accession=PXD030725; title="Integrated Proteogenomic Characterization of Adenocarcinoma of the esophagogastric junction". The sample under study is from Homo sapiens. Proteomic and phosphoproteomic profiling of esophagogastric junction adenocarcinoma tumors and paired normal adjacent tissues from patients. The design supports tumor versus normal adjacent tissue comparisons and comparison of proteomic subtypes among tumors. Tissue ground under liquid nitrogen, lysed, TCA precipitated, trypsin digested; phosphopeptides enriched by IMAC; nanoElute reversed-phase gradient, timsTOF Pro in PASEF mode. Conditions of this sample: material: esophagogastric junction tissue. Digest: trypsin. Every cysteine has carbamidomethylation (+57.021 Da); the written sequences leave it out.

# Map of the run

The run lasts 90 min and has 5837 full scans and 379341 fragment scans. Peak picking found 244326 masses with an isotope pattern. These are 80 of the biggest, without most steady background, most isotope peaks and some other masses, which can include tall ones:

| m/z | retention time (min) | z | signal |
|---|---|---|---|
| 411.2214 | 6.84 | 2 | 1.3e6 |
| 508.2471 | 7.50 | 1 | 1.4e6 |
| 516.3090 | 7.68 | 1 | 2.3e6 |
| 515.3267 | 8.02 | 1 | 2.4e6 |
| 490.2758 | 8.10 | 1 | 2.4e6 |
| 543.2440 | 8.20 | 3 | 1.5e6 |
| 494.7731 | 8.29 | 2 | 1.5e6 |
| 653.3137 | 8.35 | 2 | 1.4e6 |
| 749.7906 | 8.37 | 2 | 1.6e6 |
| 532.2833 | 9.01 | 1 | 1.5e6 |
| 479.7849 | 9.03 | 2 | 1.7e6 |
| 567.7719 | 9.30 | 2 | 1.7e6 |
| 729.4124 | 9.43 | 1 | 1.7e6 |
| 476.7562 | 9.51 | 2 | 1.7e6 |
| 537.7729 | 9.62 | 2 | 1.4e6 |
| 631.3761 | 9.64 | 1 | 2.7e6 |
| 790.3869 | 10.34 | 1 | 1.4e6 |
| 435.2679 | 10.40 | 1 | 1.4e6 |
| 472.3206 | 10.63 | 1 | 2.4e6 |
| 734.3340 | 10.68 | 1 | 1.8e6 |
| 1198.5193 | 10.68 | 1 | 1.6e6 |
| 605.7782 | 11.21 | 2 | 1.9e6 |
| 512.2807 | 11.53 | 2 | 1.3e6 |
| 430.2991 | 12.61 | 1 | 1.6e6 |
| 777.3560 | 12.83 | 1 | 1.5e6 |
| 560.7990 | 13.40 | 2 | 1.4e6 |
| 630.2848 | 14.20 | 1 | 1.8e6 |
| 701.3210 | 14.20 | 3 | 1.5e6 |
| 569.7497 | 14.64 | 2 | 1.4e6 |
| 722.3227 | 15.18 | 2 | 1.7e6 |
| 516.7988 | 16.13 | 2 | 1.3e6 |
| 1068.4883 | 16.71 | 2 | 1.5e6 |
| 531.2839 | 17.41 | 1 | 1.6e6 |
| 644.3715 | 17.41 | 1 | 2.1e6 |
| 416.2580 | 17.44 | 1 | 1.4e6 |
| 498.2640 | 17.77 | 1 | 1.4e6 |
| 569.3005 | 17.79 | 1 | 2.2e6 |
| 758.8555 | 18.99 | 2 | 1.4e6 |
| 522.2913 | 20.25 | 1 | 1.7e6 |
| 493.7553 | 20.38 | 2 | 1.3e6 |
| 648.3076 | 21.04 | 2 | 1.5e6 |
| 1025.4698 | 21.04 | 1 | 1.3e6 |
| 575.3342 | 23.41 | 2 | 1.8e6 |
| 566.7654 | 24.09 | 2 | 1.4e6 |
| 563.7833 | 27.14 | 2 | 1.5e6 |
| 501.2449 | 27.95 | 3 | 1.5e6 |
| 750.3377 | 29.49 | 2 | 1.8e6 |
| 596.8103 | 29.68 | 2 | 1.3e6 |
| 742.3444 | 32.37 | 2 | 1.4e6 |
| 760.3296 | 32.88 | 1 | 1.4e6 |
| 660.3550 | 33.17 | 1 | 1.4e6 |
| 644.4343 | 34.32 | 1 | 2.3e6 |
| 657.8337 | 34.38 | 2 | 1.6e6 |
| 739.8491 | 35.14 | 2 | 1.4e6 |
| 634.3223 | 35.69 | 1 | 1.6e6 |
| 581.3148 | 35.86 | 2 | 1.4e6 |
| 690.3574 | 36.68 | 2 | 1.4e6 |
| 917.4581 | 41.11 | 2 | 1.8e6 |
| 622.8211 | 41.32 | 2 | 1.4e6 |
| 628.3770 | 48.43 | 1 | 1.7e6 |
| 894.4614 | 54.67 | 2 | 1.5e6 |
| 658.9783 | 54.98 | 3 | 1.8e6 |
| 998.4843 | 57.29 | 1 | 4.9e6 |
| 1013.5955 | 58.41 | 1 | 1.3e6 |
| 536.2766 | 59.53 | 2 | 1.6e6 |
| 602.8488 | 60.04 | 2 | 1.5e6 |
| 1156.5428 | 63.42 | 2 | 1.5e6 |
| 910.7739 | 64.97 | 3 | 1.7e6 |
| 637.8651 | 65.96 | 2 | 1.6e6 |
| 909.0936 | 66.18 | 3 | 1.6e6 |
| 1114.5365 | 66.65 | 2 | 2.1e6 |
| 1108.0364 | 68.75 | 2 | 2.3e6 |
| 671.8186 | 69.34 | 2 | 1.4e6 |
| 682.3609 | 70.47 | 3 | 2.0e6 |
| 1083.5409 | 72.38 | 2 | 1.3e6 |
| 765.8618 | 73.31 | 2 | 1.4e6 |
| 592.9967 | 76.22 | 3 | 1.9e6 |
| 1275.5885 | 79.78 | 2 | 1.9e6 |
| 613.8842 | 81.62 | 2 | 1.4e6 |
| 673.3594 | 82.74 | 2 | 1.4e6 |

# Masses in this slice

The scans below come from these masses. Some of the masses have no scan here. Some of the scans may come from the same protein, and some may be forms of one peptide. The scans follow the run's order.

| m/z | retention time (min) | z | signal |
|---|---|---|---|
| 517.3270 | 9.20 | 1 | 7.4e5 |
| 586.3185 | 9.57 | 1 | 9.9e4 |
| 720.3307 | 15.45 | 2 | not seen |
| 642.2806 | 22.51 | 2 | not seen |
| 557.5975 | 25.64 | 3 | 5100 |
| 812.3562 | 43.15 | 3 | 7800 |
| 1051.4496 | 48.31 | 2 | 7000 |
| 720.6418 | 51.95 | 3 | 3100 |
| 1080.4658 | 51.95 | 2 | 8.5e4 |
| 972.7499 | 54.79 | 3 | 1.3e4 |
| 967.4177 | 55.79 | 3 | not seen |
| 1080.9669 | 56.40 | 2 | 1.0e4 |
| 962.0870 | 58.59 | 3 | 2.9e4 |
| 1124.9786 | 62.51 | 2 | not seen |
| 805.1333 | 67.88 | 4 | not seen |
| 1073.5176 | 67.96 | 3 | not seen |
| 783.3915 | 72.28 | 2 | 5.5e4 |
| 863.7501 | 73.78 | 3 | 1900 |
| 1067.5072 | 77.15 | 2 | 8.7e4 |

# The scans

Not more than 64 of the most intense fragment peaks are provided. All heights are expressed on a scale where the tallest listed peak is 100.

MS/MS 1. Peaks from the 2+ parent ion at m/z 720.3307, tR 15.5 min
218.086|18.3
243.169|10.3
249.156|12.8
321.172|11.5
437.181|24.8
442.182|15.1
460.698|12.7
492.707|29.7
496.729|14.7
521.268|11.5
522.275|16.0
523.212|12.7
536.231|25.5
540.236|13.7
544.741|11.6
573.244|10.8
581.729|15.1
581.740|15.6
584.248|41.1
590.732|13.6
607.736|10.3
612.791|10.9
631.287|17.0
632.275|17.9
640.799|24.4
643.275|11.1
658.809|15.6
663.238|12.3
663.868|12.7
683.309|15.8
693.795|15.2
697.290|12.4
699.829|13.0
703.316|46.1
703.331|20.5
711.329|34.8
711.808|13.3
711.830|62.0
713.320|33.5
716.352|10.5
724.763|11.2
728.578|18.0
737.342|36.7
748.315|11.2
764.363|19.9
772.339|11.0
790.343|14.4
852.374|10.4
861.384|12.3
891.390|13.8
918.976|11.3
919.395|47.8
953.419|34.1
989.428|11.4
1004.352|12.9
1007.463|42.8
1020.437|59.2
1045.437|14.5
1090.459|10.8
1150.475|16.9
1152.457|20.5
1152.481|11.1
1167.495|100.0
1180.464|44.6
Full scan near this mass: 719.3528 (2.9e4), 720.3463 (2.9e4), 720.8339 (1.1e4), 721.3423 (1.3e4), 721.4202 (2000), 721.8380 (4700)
Assignment: RCGLTDSETCLK (very strong, 99%)
Source protein: Mucin-5AC (MUC5AC, P98088)
Marked peaks:
521.268 y4
737.342 y6
852.374 y7
953.419 y8
703.316 b6
790.343 b7
919.395 b8
1020.437 b9
1180.464 b10
590.732 b10++
243.169 y2-NH3
772.339 b7-H2O
581.740 b10-H2O++
891.390 a8
711.329 parent-H2O++
711.830 parent-NH3++

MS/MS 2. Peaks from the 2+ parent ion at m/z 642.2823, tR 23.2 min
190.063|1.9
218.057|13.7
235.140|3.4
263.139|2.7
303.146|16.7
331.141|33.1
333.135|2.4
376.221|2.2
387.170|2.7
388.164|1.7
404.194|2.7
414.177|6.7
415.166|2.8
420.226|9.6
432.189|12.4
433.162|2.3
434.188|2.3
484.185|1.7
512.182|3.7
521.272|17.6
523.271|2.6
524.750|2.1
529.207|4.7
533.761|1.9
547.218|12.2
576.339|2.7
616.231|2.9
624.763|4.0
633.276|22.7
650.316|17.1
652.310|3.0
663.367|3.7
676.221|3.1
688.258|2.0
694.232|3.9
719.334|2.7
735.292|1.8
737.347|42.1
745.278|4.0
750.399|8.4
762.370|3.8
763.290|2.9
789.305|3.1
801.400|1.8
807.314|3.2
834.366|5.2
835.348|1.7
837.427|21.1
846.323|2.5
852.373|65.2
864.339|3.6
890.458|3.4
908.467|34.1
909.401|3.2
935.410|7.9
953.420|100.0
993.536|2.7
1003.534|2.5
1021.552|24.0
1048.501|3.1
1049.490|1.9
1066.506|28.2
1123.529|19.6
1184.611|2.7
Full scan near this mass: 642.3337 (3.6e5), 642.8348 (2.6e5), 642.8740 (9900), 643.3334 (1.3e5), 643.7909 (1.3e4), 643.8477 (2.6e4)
Compared with scan 1, the neutral mass is about 156.10 Da lighter. Shared peaks include that scan's y4, y6, y7 and y8. Shifted by that mass: that scan's b6 to 547.218 (b5 here), b8 to 763.290 (b7 here), b9 to 864.339 (b8 here).
Assignment: CGLTDSETCLK (very strong, 99%)
Source protein: Mucin-5AC (MUC5AC, P98088)
Marked peaks:
420.226 y3
521.272 y4
650.316 y5
737.347 y6
852.373 y7
953.420 y8
1066.506 y9
533.761 y9++
1123.529 y10
218.057 b2
331.141 b3
432.189 b4
547.218 b5
763.290 b7
864.339 b8
719.334 y6-H2O
834.366 y7-H2O
835.348 y7-NH3
935.410 y8-H2O
1048.501 y9-H2O
524.750 y9-H2O++
414.177 b4-H2O
529.207 b5-H2O
616.231 b6-H2O
745.278 b7-H2O
846.323 b8-H2O
190.063 a2
303.146 a3
404.194 a4
735.292 a7
633.276 parent-H2O++

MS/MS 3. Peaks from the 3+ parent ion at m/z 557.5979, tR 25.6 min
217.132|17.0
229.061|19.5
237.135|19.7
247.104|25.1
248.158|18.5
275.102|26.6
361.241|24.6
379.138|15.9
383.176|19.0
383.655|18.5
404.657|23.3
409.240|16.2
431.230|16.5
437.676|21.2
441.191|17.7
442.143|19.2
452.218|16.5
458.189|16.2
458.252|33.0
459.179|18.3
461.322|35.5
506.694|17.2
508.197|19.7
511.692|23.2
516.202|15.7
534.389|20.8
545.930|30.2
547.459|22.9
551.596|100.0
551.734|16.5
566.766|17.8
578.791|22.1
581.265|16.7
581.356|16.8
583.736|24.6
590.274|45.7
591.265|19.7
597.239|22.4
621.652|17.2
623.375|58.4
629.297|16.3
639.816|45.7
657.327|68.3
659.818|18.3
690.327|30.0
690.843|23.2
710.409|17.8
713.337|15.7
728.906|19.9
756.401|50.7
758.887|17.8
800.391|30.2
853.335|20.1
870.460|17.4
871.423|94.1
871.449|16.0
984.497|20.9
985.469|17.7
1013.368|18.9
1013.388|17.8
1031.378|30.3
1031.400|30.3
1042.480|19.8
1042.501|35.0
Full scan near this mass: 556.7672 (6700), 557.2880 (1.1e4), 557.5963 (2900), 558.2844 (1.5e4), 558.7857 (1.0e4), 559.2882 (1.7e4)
Assignment: QYTVHGDCSYVLTK (very strong, 99%)
Source protein: Mucin-5AC (MUC5AC, P98088)
Marked peaks:
248.158 y2
361.241 y3
623.375 y5
710.409 y6
985.469 y8
1042.480 y9
590.274 y10++
639.816 y11++
690.327 y12++
629.297 b5
581.265 y10-H2O++
275.102 b2-NH3
1031.378 b9-NH3
516.202 b9-NH3++
597.239 b10-H2O++
551.596 parent-H2O+++

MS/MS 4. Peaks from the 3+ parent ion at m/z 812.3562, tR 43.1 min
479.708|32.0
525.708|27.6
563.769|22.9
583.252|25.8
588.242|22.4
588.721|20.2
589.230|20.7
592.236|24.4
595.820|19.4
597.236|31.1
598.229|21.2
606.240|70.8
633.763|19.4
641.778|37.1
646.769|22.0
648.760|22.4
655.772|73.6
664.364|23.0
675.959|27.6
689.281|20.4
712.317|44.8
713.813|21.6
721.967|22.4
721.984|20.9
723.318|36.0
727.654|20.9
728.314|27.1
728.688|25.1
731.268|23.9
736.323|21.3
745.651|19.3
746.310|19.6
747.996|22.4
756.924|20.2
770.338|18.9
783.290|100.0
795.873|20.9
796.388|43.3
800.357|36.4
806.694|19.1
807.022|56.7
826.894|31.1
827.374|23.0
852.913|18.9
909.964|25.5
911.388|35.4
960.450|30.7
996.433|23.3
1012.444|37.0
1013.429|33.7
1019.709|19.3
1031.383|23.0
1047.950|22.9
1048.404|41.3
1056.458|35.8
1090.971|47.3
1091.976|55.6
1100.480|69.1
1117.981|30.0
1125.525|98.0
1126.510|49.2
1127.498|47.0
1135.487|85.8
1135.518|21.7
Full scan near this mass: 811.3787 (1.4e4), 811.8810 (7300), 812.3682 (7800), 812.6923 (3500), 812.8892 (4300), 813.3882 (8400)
Assignment: QYTVHGDCSYVLTKPCDSSAF (strong, 90%)
Source protein: Mucin-5AC (MUC5AC, P98088)
Marked peaks:
783.290 y7
911.388 y8
1012.444 y9
1125.525 y10
1048.404 b9
606.240 b10++
655.772 b11++
712.317 b12++
826.894 b14++
1056.458 b18++
1135.487 b20++
1013.429 y18-NH3++
1031.383 b9-NH3
597.236 b10-H2O++
646.769 b11-H2O++
1047.950 b18-NH3++
1090.971 b19-H2O++
1126.510 b20-H2O++
806.694 parent-NH3+++

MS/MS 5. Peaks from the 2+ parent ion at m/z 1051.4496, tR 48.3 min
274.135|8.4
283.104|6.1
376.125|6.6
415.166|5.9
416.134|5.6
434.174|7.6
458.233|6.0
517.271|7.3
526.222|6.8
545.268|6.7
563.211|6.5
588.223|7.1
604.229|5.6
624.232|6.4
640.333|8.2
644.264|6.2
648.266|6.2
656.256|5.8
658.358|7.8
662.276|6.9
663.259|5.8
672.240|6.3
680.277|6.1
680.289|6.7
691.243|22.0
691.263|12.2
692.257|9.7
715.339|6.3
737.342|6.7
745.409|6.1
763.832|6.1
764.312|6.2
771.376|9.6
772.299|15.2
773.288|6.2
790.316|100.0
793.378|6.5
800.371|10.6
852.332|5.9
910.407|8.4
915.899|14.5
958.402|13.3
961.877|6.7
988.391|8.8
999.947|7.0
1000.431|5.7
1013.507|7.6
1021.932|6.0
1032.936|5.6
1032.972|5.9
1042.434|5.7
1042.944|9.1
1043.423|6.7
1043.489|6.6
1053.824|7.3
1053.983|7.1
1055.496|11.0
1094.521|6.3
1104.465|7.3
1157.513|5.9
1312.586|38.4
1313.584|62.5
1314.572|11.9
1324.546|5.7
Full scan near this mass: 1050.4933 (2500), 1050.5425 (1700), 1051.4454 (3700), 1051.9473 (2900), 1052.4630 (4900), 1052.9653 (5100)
Assignment: WSCQEVPCPGTCSVLGGAH (strong, 85%)
Source protein: Mucin-5AC (MUC5AC, P98088)
Marked peaks:
640.333 y7
800.371 y8
1055.496 y11
1312.586 y13
958.402 y18++
691.243 b5
790.316 b6
416.134 b3-H2O
772.299 b6-H2O
773.288 b6-NH3
1042.434 parent-H2O++
1042.944 parent-NH3++
376.125 int. SCQ

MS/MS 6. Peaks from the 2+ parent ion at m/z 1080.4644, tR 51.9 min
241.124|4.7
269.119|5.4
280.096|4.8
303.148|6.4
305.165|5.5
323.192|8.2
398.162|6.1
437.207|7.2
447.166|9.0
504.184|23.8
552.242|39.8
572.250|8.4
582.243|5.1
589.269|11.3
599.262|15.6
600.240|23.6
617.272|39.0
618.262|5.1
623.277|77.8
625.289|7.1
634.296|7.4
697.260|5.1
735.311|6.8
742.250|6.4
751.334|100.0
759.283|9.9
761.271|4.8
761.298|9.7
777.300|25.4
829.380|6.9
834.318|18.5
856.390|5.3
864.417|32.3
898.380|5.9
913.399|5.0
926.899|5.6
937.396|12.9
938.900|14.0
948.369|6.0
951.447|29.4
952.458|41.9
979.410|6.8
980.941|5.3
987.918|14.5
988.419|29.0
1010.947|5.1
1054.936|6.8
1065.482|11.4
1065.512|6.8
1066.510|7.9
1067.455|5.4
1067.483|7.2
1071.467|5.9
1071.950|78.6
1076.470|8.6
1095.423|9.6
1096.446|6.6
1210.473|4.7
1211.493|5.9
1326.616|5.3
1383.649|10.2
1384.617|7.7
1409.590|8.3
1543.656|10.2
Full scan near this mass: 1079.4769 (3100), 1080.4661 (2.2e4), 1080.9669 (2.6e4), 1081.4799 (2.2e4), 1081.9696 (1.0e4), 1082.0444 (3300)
Assignment: GQTCGLCGNFNSIQADDFR (very strong, 99%)
Source protein: Mucin-5AC (MUC5AC, P98088)
Marked peaks:
437.207 y3
552.242 y4
623.277 y5
751.334 y6
864.417 y7
951.447 y8
1065.482 y9
1326.616 y11
1383.649 y12
1543.656 y13
937.396 y16++
987.918 y17++
447.166 b4
504.184 b5
617.272 b6
777.300 b7
834.318 b8
948.369 b9
1095.423 b10
1409.590 b13
305.165 y2-NH3
979.410 y17-NH3++
269.119 b3-H2O
599.262 b6-H2O
600.240 b6-NH3
759.283 b7-H2O
1071.467 parent-H2O++
1071.950 parent-NH3++
988.419 y17++ M+1

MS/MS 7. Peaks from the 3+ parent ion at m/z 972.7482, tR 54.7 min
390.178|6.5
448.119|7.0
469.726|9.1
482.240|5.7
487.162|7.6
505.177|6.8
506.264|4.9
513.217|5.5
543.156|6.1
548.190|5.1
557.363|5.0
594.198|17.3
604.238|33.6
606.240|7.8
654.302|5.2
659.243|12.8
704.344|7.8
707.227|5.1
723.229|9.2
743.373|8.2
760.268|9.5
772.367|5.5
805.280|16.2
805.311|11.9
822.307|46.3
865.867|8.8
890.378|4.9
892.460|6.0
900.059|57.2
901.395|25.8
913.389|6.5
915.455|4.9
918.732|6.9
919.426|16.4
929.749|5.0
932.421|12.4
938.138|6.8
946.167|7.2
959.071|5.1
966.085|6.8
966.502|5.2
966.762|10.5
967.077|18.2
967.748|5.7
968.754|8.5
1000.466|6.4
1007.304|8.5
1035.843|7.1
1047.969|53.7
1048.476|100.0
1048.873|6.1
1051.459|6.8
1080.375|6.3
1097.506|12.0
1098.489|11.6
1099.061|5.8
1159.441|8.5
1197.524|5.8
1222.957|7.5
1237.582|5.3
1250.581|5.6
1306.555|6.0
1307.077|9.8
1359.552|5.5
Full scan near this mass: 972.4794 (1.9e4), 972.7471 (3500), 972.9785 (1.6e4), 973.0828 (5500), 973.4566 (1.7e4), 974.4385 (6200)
Assignment: W(+31.99)SCQEVPCPGTCSVLGGAHFSTFDGK (weak, 40%)
Source protein: Mucin-5AC (MUC5AC, P98088), if the peptide is right
Marked peaks:
654.302 y6
469.726 y8++
919.426 y18++
1047.969 y20++
1097.506 y21++
900.059 y25+++
594.198 b4
723.229 b5
822.307 b6
1048.476 y10-H2O
805.280 b6-NH3
966.762 parent-H2O+++
967.077 parent-NH3+++

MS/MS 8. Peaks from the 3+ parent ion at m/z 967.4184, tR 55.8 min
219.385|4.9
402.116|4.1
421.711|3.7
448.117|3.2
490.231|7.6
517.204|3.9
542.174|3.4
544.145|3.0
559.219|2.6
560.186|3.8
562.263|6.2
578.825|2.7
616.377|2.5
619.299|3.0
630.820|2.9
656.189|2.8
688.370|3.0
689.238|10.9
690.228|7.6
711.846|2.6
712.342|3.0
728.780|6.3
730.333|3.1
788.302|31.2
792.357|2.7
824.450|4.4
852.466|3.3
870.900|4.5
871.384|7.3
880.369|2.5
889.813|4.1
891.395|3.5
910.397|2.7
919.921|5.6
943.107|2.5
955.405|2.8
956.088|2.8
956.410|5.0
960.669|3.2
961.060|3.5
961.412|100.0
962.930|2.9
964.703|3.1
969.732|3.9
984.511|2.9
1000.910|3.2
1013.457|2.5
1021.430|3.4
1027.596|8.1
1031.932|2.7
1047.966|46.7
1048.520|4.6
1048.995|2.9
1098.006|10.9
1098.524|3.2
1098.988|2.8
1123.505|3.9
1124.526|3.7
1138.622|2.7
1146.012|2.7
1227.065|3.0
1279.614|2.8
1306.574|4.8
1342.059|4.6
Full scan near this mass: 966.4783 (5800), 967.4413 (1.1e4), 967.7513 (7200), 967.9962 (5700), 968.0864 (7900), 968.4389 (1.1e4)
Assignment: unassigned

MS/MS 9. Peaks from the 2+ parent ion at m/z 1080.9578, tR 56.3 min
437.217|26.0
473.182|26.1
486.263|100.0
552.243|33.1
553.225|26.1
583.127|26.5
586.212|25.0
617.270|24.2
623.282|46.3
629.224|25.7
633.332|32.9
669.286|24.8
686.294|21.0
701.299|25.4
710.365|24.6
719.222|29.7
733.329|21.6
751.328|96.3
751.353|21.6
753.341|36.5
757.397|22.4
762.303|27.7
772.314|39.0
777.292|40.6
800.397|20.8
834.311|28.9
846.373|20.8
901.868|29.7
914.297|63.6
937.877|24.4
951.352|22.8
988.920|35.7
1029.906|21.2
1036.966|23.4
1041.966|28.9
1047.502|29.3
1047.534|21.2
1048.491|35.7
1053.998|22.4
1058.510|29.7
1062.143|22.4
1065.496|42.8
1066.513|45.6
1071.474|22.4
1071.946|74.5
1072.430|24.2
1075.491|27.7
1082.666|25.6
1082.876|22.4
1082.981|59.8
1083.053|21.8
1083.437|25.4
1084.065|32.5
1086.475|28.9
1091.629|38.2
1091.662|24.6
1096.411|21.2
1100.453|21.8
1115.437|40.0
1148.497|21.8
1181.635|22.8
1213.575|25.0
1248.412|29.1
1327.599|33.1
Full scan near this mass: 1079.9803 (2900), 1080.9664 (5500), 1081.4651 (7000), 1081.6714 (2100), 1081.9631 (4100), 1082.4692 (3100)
Compared with scan 6, the neutral mass is about 0.99 Da heavier. The peaks in common include scan 6's b6, b7, b8, y3, y4, y5, y6 and y9. Moved by the same mass, divided by the ion's charge: that scan's b10 to 1096.411, y11 to 1327.599, y16++ to 937.877.
Assignment: GQTCGLCGN(+0.98)FNSIQADDFR (moderate, 80%) / GQTCGLCGNFNSIQADDFR isolated at M+1 (very weak, 10%)
The 1 Da shift has two readings: isotope or deamidation.
Source protein: Mucin-5AC (MUC5AC, P98088)
Marked peaks, taking the likeliest candidate:
437.217 y3
552.243 y4
623.282 y5
751.328 y6
1065.496 y9
1327.599 y11
937.877 y16++
617.270 b6
777.292 b7
834.311 b8
1096.411 b10
733.329 y6-H2O
1047.502 y9-H2O
1071.946 parent-H2O++
1072.430 parent-NH3++

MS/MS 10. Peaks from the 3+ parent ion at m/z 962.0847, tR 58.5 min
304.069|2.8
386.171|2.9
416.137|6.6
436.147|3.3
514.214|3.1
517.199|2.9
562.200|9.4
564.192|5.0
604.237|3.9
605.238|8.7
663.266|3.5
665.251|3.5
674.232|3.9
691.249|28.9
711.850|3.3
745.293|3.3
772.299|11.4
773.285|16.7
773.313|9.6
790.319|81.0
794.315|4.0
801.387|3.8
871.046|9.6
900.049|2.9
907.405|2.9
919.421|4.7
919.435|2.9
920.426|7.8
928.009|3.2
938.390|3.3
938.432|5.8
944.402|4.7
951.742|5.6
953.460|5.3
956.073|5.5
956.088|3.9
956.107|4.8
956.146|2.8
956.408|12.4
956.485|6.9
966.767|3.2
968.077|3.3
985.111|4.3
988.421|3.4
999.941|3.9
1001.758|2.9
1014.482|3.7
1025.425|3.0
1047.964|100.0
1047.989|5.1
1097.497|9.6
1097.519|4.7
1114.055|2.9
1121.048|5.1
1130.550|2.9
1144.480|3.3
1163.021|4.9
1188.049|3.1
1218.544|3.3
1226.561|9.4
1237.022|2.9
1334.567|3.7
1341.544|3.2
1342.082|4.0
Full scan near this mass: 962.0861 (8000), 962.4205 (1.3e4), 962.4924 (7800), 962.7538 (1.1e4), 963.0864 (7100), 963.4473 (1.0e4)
Assignment: WSCQEVPCPGTCSVLGGAHFSTFDGK (strong, 90%)
Source protein: Mucin-5AC (MUC5AC, P98088)
Marked peaks:
801.387 y7
938.432 y8
711.850 y14++
919.435 y18++
1047.964 y20++
1097.497 y21++
871.046 y24+++
562.200 b4
691.249 b5
790.319 b6
920.426 y8-H2O
416.137 b3-H2O
674.232 b5-NH3
772.299 b6-H2O
773.285 b6-NH3
956.088 parent-H2O+++
956.408 parent-NH3+++

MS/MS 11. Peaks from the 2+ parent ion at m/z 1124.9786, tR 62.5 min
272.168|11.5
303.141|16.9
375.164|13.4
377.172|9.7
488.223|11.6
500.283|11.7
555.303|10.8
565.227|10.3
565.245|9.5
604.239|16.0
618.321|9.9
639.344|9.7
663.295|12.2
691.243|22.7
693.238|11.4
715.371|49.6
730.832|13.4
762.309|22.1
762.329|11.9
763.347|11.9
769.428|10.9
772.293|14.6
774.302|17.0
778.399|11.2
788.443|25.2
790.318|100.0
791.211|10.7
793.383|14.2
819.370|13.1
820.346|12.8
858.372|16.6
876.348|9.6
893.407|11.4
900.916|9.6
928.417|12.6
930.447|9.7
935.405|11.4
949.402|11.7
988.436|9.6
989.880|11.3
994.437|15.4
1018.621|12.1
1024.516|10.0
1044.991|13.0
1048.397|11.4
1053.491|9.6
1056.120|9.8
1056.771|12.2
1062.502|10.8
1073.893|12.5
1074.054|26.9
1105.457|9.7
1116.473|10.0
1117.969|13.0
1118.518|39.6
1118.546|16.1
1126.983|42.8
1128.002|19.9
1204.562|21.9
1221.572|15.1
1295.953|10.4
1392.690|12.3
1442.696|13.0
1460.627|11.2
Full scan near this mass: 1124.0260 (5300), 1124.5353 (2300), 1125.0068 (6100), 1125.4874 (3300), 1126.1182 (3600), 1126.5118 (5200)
Assignment: WSCQEVPCPGTCSVLGGAHF (weak, 50%)
Source protein: Mucin-5AC (MUC5AC, P98088), if the peptide is right
Marked peaks:
303.141 y2
488.223 y5
988.436 y18++
691.243 b5
790.318 b6
772.293 b6-H2O
1116.473 parent-NH3++

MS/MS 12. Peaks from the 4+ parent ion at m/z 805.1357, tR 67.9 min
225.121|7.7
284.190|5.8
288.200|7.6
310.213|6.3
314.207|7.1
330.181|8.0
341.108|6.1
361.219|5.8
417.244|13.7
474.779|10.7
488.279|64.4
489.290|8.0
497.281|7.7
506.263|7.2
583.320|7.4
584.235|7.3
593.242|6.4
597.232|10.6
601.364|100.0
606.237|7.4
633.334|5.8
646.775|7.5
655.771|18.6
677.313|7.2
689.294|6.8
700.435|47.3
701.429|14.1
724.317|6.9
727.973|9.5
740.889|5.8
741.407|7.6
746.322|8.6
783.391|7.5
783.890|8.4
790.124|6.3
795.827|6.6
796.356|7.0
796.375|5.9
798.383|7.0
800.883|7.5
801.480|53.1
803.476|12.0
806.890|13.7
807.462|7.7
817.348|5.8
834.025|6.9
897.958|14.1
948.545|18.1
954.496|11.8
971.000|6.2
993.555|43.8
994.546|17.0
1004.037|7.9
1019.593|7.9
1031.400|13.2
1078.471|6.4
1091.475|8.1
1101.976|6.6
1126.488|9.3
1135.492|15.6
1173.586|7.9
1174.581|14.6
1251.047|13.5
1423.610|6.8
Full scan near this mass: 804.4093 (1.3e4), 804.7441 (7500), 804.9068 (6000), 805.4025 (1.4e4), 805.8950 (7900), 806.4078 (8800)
Against scan 4, the neutral mass is about 782.47 Da heavier. Recurring here: that scan's b10++, b11++ and b20++.
Assignment: QYTVHGDCSYVLTKPCDSSAFTVLAELR (strong, 90%)
Source protein: Mucin-5AC (MUC5AC, P98088)
Marked peaks:
288.200 y2
417.244 y3
488.279 y4
601.364 y5
700.435 y6
801.480 y7
948.545 y8
474.779 y8++
1019.593 y9
783.391 y14++
897.958 y16++
954.496 y17++
1004.037 y18++
606.237 b10++
655.771 b11++
1423.610 b12
1135.492 b20++
1031.400 b9-NH3
597.232 b10-H2O++
646.775 b11-H2O++
1091.475 b19-NH3++
1126.488 b20-H2O++
1251.047 b22-NH3++
800.883 parent-NH3++++
314.207 int. VLT
783.890 y14++ M+1

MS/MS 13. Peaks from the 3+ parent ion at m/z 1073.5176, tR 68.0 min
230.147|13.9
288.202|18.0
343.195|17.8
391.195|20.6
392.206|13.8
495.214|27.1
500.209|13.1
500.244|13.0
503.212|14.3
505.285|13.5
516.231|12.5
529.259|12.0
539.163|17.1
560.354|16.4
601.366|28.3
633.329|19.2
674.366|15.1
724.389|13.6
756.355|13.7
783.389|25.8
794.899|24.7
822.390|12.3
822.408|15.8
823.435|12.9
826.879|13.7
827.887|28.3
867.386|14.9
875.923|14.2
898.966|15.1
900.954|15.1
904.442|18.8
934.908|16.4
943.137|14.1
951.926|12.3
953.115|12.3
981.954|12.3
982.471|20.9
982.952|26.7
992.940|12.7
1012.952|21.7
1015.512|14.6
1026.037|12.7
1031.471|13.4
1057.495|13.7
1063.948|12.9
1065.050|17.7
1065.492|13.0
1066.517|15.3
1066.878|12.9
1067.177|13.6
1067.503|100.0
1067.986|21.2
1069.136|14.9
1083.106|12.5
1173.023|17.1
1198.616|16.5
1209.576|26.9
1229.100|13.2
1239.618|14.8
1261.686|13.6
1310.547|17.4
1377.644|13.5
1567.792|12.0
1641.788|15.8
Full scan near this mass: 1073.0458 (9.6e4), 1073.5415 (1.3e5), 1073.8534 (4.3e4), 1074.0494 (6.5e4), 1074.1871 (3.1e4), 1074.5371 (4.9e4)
Assignment: QYTVHGDCSYVLTKPCDSSAFTVLAELR isolated at M+1 (weak, 40%)
Source protein: Mucin-5AC (MUC5AC, P98088), if the peptide is right
Marked peaks:
288.202 y2
601.366 y5
783.389 y14++
1310.547 b11
826.879 b14++
1012.952 b17++
1067.177 parent-H2O+++
1067.503 parent-NH3+++

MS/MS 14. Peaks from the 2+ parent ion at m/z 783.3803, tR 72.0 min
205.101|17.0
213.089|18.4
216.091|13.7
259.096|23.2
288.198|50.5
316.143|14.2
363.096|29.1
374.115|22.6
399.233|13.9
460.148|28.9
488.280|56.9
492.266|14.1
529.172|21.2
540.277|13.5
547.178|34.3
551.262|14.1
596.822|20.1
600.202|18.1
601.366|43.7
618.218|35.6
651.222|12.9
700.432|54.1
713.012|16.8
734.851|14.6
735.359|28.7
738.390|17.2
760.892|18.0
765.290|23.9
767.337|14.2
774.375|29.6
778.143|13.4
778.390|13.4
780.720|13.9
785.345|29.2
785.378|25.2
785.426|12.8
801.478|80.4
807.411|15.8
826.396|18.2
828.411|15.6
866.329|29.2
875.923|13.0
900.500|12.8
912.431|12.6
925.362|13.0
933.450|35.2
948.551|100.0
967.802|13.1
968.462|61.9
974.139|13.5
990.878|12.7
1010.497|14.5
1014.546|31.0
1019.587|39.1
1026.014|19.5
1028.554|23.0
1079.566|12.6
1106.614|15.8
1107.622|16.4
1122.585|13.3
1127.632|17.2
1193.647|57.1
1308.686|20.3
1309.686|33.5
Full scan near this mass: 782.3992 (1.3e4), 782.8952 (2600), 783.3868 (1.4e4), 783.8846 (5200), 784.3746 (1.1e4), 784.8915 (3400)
Against scan 12, this peptide measures about 1651.77 Da lighter. The peaks in common include scan 12's y2, y4, y5, y6, y7, y8 and y9.
Assignment: PCDSSAFTVLAELR (very strong, 99%)
Source protein: Mucin-5AC (MUC5AC, P98088)
Marked peaks:
288.198 y2
488.280 y4
601.366 y5
700.432 y6
801.478 y7
948.551 y8
1019.587 y9
1106.614 y10
1193.647 y11
1308.686 y12
734.851 y13++
460.148 b4
547.178 b5
618.218 b6
765.290 b7
866.329 b8
399.233 y3-H2O
529.172 b5-H2O
600.202 b6-H2O
774.375 parent-H2O++
363.096 int. CDS
1107.622 y10 M+1

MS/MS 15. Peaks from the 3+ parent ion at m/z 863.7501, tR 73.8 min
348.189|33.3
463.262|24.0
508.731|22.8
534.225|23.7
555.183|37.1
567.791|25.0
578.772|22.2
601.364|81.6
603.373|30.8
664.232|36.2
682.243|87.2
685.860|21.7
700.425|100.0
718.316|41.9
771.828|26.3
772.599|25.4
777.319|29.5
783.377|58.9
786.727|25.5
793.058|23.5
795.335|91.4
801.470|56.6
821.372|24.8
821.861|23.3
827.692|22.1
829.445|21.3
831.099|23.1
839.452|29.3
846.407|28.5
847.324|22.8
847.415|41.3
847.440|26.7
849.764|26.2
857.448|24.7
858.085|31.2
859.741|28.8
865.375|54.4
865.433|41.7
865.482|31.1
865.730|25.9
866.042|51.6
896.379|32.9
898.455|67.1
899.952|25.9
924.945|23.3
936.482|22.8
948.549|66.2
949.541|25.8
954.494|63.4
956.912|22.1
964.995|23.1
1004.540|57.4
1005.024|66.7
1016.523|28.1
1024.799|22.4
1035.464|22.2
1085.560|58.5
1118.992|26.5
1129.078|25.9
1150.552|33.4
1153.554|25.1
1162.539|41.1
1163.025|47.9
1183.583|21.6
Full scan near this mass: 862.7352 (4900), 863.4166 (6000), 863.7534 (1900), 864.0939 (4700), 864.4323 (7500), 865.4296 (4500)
Against scan 12, this peptide measures about 628.29 Da lighter. The peaks in common include scan 12's y5, y6, y7, y8, y14++ and y17++. Shifted by that mass: scan 12's b12 to 795.335 (b7 here).
Assignment: GDCSYVLTKPCDSSAFTVLAELR (strong, 90%)
Source protein: Mucin-5AC (MUC5AC, P98088)
Marked peaks:
601.364 y5
700.425 y6
801.470 y7
948.549 y8
783.377 y14++
847.440 y15++
954.494 y17++
1085.560 y19++
1129.078 y20++
682.243 b6
795.335 b7
896.379 b8
664.232 b6-H2O
777.319 b7-H2O
858.085 parent-NH3+++
348.189 int. FTV

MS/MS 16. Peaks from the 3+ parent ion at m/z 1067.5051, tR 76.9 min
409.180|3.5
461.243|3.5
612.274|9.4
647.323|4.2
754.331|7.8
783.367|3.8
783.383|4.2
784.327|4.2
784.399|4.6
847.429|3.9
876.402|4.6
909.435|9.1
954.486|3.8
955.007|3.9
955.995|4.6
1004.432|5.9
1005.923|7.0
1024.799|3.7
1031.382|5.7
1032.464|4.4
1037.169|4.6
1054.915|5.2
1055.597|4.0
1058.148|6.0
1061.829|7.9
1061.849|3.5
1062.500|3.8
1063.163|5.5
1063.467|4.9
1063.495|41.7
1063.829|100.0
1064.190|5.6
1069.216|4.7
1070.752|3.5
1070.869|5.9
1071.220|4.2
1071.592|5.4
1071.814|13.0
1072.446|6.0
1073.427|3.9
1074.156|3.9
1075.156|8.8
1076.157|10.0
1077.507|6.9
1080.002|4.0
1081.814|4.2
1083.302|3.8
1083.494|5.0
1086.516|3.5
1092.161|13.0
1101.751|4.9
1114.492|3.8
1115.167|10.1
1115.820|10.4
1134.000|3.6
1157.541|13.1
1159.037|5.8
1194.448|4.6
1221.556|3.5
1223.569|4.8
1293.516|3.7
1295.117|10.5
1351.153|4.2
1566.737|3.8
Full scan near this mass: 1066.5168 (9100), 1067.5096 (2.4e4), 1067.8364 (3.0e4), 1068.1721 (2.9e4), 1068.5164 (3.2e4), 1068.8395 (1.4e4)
Relative to scan 15, this peptide measures about 611.26 Da heavier. The peaks in common include scan 15's y14++, y15++ and y17++. Moved by the same mass: scan 15's b6 to 1293.516 (b11 here).
Assignment: (-17.03)-QYTVHGDCSYVLTKPCDSSAFTVLAELR (strong, 90%)
Source protein: Mucin-5AC (MUC5AC, P98088)
Marked peaks:
783.383 y14++
847.429 y15++
954.486 y17++
1295.117 y23++
612.274 b5
784.327 b7
1031.382 b9
1194.448 b10
1293.516 b11
754.331 b13++
1004.432 b17++
1061.829 parent-NH3+++

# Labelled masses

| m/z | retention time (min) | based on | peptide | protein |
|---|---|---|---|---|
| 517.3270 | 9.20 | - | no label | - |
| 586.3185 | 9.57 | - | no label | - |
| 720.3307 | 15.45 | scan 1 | RCGLTDSETCLK | MUC5AC |
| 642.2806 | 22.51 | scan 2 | CGLTDSETCLK | MUC5AC |
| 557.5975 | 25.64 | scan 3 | QYTVHGDCSYVLTK | MUC5AC |
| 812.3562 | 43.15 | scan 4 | QYTVHGDCSYVLTKPCDSSAF | MUC5AC |
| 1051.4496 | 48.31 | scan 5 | WSCQEVPCPGTCSVLGGAH | MUC5AC |
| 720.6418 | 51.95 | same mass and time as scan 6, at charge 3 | GQTCGLCGNFNSIQADDFR | MUC5AC |
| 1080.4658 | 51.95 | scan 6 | GQTCGLCGNFNSIQADDFR | MUC5AC |
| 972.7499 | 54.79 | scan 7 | W(+31.99)SCQEVPCPGTCSVLGGAHFSTFDGK (only a guess) | MUC5AC, if the peptide is right |
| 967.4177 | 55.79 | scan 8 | no label | - |
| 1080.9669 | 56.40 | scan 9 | GQTCGLCGN(+0.98)FNSIQADDFR (uncertain) | MUC5AC |
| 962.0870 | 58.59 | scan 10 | WSCQEVPCPGTCSVLGGAHFSTFDGK | MUC5AC |
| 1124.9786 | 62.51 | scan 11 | WSCQEVPCPGTCSVLGGAHF (only a guess) | MUC5AC, if the peptide is right |
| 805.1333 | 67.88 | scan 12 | QYTVHGDCSYVLTKPCDSSAFTVLAELR | MUC5AC |
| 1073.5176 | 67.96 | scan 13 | QYTVHGDCSYVLTKPCDSSAFTVLAELR isolated at M+1 (only a guess) | MUC5AC, if the peptide is right |
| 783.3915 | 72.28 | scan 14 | PCDSSAFTVLAELR | MUC5AC |
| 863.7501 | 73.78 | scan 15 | GDCSYVLTKPCDSSAFTVLAELR | MUC5AC |
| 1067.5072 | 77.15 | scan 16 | (-17.03)-QYTVHGDCSYVLTKPCDSSAFTVLAELR | MUC5AC |

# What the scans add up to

- Scans 1, 2, 3, 4, 5, 6, 9, 10, 12, 14, 15 and 16: 10 peptides of Mucin-5AC (MUC5AC, P98088). These scans cover residues 423-488 and 565-583 of its 5654 residues. Scans 7, 11 and 13 may belong here too.